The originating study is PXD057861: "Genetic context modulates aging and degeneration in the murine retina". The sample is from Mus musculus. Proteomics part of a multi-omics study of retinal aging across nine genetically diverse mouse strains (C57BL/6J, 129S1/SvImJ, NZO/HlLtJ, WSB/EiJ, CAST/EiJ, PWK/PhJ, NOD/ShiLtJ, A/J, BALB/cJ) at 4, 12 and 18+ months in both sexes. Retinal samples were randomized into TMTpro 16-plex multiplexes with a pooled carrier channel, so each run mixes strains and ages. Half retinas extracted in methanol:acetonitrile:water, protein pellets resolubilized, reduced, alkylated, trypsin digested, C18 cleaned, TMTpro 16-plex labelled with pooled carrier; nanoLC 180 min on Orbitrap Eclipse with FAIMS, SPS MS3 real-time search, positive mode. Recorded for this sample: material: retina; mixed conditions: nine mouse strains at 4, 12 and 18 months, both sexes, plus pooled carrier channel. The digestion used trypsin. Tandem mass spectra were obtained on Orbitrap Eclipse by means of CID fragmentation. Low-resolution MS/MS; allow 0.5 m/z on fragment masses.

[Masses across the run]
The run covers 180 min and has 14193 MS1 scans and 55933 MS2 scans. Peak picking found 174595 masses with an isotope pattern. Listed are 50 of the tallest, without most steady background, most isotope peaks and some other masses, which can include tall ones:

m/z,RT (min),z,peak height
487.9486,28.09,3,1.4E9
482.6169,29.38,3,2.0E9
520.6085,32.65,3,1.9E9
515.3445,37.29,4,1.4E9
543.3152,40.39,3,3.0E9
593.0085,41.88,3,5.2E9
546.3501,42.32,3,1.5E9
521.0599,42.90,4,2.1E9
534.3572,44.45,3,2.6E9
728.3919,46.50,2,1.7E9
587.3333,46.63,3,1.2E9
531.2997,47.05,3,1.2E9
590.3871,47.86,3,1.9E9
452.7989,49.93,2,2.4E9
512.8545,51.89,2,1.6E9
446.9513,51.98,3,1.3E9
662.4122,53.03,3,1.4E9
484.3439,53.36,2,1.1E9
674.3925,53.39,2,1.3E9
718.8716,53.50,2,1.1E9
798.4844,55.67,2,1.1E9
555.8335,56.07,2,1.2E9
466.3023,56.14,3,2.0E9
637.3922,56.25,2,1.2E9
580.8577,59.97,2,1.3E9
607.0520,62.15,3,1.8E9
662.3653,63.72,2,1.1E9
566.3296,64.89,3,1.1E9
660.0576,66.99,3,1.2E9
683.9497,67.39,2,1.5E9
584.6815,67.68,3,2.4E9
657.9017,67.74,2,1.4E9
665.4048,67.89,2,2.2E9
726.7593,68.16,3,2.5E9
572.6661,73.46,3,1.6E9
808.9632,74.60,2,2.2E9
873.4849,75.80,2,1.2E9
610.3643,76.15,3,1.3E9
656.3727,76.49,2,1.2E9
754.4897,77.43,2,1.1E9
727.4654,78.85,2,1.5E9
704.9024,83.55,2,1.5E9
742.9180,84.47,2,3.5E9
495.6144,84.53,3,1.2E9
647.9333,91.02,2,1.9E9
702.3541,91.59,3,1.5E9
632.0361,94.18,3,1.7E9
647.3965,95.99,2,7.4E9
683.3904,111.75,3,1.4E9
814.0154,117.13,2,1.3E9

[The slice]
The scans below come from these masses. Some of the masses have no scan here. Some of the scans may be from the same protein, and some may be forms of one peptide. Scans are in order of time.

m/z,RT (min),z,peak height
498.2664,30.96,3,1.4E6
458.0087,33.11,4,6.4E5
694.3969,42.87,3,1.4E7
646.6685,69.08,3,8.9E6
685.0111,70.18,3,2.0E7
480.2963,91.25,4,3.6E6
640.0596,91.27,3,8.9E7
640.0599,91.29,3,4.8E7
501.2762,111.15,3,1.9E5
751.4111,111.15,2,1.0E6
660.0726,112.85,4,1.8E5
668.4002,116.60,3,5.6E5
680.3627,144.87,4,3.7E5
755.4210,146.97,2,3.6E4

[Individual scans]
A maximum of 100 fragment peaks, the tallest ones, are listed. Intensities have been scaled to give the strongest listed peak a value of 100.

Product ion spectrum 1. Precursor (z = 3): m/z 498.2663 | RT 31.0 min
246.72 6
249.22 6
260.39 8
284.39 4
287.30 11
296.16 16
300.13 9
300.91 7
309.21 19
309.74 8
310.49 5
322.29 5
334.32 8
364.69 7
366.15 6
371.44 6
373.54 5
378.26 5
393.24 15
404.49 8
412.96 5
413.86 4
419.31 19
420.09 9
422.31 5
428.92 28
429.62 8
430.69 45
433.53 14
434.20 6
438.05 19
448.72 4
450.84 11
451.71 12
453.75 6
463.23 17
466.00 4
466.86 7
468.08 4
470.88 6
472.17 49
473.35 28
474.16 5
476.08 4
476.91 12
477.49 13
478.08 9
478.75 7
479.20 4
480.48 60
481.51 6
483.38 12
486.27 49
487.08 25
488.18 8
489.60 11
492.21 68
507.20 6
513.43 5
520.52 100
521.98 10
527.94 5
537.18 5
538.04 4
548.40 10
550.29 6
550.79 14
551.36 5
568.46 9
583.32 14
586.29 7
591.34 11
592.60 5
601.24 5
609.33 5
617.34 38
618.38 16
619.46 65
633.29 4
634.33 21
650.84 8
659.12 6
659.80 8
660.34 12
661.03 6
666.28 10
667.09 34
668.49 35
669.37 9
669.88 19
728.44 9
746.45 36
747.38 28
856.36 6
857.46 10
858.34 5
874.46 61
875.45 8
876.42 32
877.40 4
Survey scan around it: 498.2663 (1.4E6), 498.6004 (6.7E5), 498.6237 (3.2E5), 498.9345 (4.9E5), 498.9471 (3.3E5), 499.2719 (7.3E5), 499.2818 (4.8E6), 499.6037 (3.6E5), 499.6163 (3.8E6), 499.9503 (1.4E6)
Fragment matches:
* 322.29 = y2 +FR
* 393.24 = y3 +A
* 480.48 = y4 +S
* 617.34 = y5 +H
* 309.21 = y5++
* 746.45 = y6 +E
* 874.46 = y7 +Q
* 438.05 = y7++
* 419.31 = b1 +[TMTpro]-N
* 619.46 = b3 +TV
* 876.42 = b5 +QE
* 550.79 = b7++ +HS
* 659.80 = b9++ +AF
* 463.23 = y4-NH3
* 857.46 = y7-NH3
* 591.34 = a3
* 481.51 = y4 M+1
* 618.38 = y5 M+1
* 858.34 = y7-NH3 M+1
* 875.45 = y7 M+1
* 877.40 = b5 M+1
Best match: [TMTpro]-NTVQEHSAFR
Reliability: confident
Also possible: none close

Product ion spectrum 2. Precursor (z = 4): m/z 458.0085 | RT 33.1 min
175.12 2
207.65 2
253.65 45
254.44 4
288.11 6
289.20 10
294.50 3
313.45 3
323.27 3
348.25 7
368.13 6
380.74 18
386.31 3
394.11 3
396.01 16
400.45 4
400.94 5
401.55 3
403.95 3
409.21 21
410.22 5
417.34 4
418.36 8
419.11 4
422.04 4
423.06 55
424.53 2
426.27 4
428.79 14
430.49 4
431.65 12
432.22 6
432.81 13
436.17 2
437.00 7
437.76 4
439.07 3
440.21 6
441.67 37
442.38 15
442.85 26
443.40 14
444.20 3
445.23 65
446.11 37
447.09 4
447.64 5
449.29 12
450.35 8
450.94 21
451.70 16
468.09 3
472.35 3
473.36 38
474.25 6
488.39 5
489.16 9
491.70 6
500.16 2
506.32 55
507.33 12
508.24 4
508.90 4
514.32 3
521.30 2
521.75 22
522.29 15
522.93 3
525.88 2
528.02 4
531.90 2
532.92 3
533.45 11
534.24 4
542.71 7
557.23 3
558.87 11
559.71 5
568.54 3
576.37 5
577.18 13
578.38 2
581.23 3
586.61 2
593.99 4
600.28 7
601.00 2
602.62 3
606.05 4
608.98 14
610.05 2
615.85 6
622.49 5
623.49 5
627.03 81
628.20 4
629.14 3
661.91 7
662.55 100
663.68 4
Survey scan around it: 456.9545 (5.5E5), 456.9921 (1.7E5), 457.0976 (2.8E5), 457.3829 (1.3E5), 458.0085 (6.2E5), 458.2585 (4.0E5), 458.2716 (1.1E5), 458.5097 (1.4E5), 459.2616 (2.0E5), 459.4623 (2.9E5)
Fragment matches:
* 175.12 = y1 +R
* 409.21 = y3 +PH
* 506.32 = y4 +P
* 253.65 = y4++
* 577.18 = y5 +A
* 289.20 = y5++
* 473.36 = b6++
* 521.75 = b7++ +P
* 627.03 = b9++ +PL
* 662.55 = b10++ +A
* 489.16 = y4-NH3
* 410.22 = y3 M+1
* 507.33 = y4 M+1
* 578.38 = y5 M+1
Best match: [TMTpro]-GRPSQDPPLAPPHR
Reliability: confident
Also possible: none close

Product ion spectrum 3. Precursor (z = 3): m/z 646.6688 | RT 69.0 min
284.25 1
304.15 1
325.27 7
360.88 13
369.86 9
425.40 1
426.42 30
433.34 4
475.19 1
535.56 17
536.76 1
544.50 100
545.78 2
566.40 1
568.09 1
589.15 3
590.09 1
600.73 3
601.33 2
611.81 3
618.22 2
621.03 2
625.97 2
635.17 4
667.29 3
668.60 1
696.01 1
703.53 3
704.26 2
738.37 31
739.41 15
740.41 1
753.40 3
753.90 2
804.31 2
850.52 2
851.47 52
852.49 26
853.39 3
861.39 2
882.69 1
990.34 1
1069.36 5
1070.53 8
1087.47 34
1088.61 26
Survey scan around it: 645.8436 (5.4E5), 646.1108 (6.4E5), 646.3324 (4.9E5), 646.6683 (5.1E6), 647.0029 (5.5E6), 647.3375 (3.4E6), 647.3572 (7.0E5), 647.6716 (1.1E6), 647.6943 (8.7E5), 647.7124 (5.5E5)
Fragment matches:
* 433.34 = y3 +EER
* 589.15 = y5 +GV
* 804.31 = y7 +TN
* 861.39 = y8 +G
* 1087.47 = y10 +PE
* 544.50 = y10++
* 600.73 = y11++ +I
* 667.29 = b3 +[TMTpro]-NFT
* 738.37 = b4 +A
* 369.86 = b4++
* 851.47 = b5 +I
* 426.42 = b5++
* 753.40 = b12++
* 1070.53 = y10-NH3
* 535.56 = y10-H2O++ or y10-NH3++
* 590.09 = y5 M+1
* 739.41 = b4 M+1
* 852.49 = b5 M+1
* 1088.61 = y10 M+1
Best match: [TMTpro]-NFTAIPEGTNGVEER
Reliability: confident
Also possible: none close

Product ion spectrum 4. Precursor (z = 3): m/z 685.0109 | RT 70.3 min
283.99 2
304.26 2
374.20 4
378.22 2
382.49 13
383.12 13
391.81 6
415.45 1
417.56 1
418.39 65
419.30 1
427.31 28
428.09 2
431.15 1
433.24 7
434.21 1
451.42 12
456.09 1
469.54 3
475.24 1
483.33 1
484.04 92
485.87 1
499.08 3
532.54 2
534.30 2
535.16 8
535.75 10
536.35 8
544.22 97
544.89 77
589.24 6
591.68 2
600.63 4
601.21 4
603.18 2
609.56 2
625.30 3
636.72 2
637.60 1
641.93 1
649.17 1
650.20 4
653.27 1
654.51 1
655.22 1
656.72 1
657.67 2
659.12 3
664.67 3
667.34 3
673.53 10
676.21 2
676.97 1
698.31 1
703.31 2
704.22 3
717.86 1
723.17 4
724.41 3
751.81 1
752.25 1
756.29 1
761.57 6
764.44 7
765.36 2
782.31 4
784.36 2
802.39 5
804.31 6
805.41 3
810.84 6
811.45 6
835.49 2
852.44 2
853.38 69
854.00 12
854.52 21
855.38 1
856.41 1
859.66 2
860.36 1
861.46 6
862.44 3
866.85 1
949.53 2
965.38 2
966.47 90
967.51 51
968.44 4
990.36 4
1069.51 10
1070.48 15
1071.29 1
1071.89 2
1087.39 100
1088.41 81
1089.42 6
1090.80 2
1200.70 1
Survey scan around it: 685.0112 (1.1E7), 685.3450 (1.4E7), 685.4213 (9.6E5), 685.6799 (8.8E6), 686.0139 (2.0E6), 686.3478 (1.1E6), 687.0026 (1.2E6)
Relative to scan 3, this peptide measures about 115.03 Da heavier. The peaks in common include scan 3's y3, y5, y7, y8, y10 and y10++. Shifted by that mass, divided by the ion's charge: scan 3's b3 to 782.31 (b4 here), b4 to 853.38 (b5 here), b4++ to 427.31 (b5++ here), b5 to 966.47 (b6 here), b12++ to 810.84 (b13++ here).
Fragment matches:
* 304.26 = y2 +ER
* 433.24 = y3 +E
* 589.24 = y5 +GV
* 703.31 = y6 +N
* 804.31 = y7 +T
* 861.46 = y8 +G
* 990.36 = y9 +E
* 1087.39 = y10 +P
* 544.22 = y10++
* 534.30 = b2 +[TMTpro]-DN
* 782.31 = b4 +FT
* 853.38 = b5 +A
* 427.31 = b5++
* 966.47 = b6 +I
* 625.30 = b9++ +PEG
* 761.57 = b12++ +TNG
* 810.84 = b13++ +V
* 1069.51 = y10-H2O
* 1070.48 = y10-NH3
* 535.75 = y10-NH3++ or y10-H2O++
* 434.21 = y3 M+1
* 805.41 = y7 M+1
* 862.44 = y8 M+1
* 967.51 = b6 M+1
* 1071.29 = y10-NH3 M+1
* 1088.41 = y10 M+1
Best match: [TMTpro]-DNFTAIPEGTNGVEER
Reliability: confident
Also possible: none close

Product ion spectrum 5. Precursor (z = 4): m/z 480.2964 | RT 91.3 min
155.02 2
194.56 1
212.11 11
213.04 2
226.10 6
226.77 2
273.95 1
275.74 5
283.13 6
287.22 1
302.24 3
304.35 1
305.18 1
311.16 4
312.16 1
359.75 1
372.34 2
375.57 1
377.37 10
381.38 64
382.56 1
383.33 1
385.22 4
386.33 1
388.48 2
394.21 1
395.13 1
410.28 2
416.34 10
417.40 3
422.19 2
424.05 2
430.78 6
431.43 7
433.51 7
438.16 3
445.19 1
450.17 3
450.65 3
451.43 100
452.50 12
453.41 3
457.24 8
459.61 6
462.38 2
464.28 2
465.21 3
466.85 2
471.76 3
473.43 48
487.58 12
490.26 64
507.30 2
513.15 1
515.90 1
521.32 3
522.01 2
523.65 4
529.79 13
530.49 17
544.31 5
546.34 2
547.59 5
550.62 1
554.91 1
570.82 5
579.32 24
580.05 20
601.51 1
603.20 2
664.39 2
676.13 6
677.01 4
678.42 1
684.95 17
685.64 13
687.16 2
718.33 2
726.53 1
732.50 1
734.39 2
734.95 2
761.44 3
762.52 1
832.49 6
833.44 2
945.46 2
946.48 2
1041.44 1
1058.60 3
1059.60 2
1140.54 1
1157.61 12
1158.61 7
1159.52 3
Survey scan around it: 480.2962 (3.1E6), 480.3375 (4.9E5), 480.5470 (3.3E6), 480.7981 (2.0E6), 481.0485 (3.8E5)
Fragment matches:
* 451.43 = y1 +K[TMTpro]
* 761.44 = y5
* 381.38 = y5++
* 430.78 = y6++ +V
* 487.58 = y7++ +I
* 687.16 = y11++
* 832.49 = b5
* 945.46 = b6 +L
* 473.43 = b6++
* 1058.60 = b7 +I
* 529.79 = b7++
* 1157.61 = b8 +V
* 579.32 = b8++
* 684.95 = b11++ +PGG
* 452.50 = y1 M+1
* 762.52 = y5 M+1
* 833.44 = b5 M+1
* 946.48 = b6 M+1
* 1059.60 = b7 M+1
* 1158.61 = b8 M+1
Best match: [TMTpro]-QIGDNLIVPGGVK[TMTpro]
Reliability: confident
Also possible: none close

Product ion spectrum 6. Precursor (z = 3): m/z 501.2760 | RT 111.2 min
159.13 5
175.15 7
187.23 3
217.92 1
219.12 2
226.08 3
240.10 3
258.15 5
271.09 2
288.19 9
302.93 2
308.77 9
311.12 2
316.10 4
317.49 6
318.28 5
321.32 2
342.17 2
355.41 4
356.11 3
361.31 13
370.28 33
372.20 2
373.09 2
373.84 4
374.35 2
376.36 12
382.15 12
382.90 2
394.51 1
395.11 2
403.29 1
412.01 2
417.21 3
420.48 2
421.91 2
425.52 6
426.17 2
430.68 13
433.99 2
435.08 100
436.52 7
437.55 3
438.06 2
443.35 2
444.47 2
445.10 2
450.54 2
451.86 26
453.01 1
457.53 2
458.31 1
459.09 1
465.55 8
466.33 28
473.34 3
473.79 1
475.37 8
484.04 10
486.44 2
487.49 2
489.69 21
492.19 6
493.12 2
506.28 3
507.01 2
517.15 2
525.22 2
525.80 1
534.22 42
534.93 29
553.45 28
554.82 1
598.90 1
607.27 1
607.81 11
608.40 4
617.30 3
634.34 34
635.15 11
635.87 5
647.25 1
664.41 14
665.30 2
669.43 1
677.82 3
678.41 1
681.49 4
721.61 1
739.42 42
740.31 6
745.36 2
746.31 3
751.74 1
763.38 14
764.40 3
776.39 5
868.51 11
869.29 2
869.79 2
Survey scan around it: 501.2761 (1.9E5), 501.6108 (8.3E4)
Fragment matches:
* 175.15 = y1 +R
* 288.19 = y2 +L
* 506.28 = y4 +AF
* 634.34 = y5 +Q
* 763.38 = y6 +E
* 382.15 = y6++
* 475.37 = y7++ +W
* 553.45 = b2 +[TMTpro]-FT
* 739.42 = b3 +W
* 370.28 = b3++
* 868.51 = b4 +E
* 534.22 = b6++ +QA
* 607.81 = b7++ +F
* 664.41 = b8++ +L
* 417.21 = y3-H2O
* 466.33 = y7-H2O++
* 489.69 = b5-H2O++
* 435.08 = y3 or b4++
* 159.13 = Imm-W
* 635.15 = y5 M+1
* 740.31 = b3 M+1
* 764.40 = y6 M+1
Best match: [TMTpro]-FTWEQAFLR
Reliability: confident
Also possible: none close

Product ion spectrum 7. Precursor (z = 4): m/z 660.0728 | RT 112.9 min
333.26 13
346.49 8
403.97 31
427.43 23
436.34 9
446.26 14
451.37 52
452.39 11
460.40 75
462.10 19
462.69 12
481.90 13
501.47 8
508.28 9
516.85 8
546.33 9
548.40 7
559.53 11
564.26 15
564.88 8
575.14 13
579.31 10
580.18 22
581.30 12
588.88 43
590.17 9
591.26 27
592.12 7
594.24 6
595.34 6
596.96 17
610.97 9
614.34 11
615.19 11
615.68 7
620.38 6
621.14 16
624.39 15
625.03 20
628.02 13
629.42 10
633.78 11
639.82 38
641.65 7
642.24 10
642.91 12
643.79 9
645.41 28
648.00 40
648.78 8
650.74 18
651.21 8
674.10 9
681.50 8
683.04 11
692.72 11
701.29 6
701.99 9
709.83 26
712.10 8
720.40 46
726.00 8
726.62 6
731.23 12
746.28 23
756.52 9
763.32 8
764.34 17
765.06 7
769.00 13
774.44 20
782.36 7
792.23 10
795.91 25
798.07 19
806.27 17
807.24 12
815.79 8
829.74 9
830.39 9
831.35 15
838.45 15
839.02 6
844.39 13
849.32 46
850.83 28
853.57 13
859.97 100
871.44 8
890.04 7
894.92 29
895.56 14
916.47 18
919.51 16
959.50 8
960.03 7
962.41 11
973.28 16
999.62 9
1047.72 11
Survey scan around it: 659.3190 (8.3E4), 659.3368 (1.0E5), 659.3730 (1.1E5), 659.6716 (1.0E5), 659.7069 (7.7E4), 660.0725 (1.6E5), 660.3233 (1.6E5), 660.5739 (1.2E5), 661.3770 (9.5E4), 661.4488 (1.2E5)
Fragment matches:
* 333.26 = y3 +SAR
* 462.10 = y4 +E
* 591.26 = y5 +E
* 720.40 = y6 +E
* 849.32 = y7 +E
* 962.41 = y8 +L
* 731.23 = y12++
* 795.91 = y13++ +E
* 859.97 = y14++ +Q
* 916.47 = y15++ +I
* 436.34 = b1 +[TMTpro]-M
* 564.26 = b2 +Q
* 806.27 = b4 +QN
* 403.97 = b4++
* 919.51 = b5 +I
* 460.40 = b5++
* 588.88 = b7++ +QE
* 709.83 = b9++ +LE
* 774.44 = b10++ +E
* 838.45 = b11++ +Q
* 894.92 = b12++ +L
* 959.50 = b13++ +E
* 592.12 = y5 M+1
Best match: [TMTpro]-MQQNIQELEEQLEEEESAR
Reliability: confident
Also possible: none close

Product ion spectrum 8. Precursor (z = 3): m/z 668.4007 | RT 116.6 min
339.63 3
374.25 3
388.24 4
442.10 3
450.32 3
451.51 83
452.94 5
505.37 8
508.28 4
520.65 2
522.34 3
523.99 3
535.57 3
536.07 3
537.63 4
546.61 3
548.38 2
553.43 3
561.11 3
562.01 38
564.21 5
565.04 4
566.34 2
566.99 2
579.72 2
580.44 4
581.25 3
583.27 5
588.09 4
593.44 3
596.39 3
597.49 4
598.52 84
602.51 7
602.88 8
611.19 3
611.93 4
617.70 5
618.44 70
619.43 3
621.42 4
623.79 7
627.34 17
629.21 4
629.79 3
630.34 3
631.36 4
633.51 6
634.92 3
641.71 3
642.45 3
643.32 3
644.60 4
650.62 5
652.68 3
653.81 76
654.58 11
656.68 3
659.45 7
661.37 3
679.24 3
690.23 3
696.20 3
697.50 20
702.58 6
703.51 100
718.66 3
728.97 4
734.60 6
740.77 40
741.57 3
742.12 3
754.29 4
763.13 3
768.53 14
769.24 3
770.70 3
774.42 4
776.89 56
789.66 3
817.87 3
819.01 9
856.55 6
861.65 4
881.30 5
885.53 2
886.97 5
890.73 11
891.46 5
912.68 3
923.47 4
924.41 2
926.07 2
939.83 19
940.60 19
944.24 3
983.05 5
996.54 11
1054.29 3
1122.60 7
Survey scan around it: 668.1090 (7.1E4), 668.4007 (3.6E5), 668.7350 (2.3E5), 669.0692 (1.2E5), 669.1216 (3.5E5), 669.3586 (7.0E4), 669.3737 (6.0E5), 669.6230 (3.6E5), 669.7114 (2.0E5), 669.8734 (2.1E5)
Fragment matches:
* 451.51 = y1 +K[TMTpro]
* 598.52 = y2 +F
* 697.50 = y3 +V
* 768.53 = y4 +A
* 505.37 = b6++
* 1122.60 = b7 +L
* 562.01 = b7++
* 618.44 = b8++ +I
* 653.81 = b9++ +A
* 703.51 = b10++ +V
* 776.89 = b11++ +F
Best match: [TMTpro]-IGYNQELIAVFK[TMTpro]
Reliability: confident
Also possible: none close

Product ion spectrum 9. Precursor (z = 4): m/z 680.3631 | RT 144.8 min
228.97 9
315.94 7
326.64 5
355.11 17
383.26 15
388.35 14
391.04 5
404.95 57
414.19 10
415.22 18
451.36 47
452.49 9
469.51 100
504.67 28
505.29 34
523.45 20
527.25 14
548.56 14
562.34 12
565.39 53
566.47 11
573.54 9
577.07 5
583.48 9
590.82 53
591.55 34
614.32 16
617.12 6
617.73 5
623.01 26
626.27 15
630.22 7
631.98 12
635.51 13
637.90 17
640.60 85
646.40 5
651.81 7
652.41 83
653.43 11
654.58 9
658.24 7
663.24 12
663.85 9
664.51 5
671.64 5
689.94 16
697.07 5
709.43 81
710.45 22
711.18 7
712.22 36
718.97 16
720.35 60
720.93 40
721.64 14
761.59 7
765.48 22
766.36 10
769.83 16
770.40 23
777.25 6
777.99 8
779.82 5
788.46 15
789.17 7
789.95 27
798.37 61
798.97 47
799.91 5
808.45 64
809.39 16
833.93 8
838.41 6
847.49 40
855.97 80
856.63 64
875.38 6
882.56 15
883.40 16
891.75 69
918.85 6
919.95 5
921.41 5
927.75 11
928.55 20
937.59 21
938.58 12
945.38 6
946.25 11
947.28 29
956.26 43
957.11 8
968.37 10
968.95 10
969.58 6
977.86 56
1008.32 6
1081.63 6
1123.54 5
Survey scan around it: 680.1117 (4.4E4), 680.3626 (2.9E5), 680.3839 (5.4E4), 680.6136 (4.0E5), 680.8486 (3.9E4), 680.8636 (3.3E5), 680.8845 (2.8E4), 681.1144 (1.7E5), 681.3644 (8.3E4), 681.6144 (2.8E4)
Fragment matches:
* 451.36 = y1 +K[TMTpro]
* 565.39 = y2 +N
* 652.41 = y3 +S
* 765.48 = y4 +L
* 383.26 = y4++
* 583.48 = y8++
* 663.24 = y9++ +C[Carbamidomethyl]
* 720.35 = y10++ +N
* 770.40 = y11++ +V
* 798.37 = y12++ +G
* 855.97 = y13++ +D
* 891.75 = y14++ +A
* 956.26 = y15++ +E
* 523.45 = b2 +[TMTpro]-FA
* 709.43 = b3 +W
* 808.45 = b4 +V
* 937.59 = b5 +E
* 1123.54 = b7 +AD
* 640.60 = b9++ +GV
* 833.93 = b12++ +NC[Carbamidomethyl]I
* 977.86 = b15++ +MGV
* 452.49 = y1 M+1
* 566.47 = y2 M+1
* 653.43 = y3 M+1
* 710.45 = b3 M+1
* 766.36 = y4 M+1
* 809.39 = b4 M+1
* 938.58 = b5 M+1
Best match: [TMTpro]-FAWVEADGVNC[Carbamidomethyl]IMGVLSNK[TMTpro]
Reliability: confident
Also possible: none close

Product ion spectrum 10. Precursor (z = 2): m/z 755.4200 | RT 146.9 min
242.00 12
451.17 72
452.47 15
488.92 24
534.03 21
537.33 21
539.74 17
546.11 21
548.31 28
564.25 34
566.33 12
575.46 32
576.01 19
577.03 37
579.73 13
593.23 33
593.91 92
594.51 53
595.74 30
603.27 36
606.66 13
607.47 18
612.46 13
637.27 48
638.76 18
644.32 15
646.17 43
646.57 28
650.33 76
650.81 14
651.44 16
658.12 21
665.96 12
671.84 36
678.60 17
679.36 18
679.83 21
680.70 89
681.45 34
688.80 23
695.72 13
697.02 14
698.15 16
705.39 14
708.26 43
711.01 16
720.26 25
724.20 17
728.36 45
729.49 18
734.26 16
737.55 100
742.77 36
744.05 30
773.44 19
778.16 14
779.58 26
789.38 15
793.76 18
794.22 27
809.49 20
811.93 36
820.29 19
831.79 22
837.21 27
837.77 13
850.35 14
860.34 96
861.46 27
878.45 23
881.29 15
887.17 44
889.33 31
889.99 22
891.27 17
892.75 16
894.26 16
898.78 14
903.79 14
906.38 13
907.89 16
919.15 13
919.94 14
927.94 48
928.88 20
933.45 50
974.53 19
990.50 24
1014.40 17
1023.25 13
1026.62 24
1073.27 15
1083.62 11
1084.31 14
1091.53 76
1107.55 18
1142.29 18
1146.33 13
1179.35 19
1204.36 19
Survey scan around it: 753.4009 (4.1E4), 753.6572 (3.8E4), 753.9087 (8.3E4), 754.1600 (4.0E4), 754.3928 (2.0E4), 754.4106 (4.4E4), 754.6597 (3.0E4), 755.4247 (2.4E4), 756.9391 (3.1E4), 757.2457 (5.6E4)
Fragment matches:
* 860.34 = y8
* 537.33 = b2 +[TMTpro]-MT
* 650.33 = b3 +L
* 933.45 = b5 +PW
* 990.50 = b6 +G
* 1091.53 = b7 +T
* 861.46 = y8 M+1
Best match: [TMTpro]-MTLPWGTLSSL
Reliability: likely
Also possible: none close

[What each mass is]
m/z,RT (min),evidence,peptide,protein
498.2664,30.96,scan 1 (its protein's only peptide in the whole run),[TMTpro]-NTVQEHSAFR,Gria3 (rests on one peptide)
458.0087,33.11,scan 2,[TMTpro]-GRPSQDPPLAPPHR,Rsbn1
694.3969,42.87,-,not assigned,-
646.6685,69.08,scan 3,[TMTpro]-NFTAIPEGTNGVEER,Dpysl3
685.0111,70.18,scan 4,[TMTpro]-DNFTAIPEGTNGVEER,Dpysl3
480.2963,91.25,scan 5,[TMTpro]-QIGDNLIVPGGVK[TMTpro],Dpysl3
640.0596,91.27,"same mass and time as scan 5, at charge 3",[TMTpro]-QIGDNLIVPGGVK[TMTpro],Dpysl3
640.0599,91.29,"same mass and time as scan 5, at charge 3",[TMTpro]-QIGDNLIVPGGVK[TMTpro],Dpysl3
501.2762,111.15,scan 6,[TMTpro]-FTWEQAFLR,Smarcal1
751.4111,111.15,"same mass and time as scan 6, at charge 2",[TMTpro]-FTWEQAFLR,Smarcal1
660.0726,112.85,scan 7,[TMTpro]-MQQNIQELEEQLEEEESAR,Myh9
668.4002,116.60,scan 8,[TMTpro]-IGYNQELIAVFK[TMTpro],Smarcal1
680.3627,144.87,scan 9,[TMTpro]-FAWVEADGVNC[Carbamidomethyl]IMGVLSNK[TMTpro],Atp6v1h
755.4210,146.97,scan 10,[TMTpro]-MTLPWGTLSSL (uncertain),"Rsbn1, if the peptide is right"

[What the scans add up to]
- Scans 3, 4 and 5: 3 peptides of Dihydropyrimidinase-related protein 3 (Dpysl3, Q62188). These scans cover residues 44-56 and 346-361 of its 570 residues.
- Scans 6 and 8: 2 peptides of SWI/SNF-related matrix-associated actin-dependent regulator of chromatin subfamily A-like protein 1 (Smarcal1, Q8BJL0). These scans cover residues 218-229 and 450-458 of its 910 residues.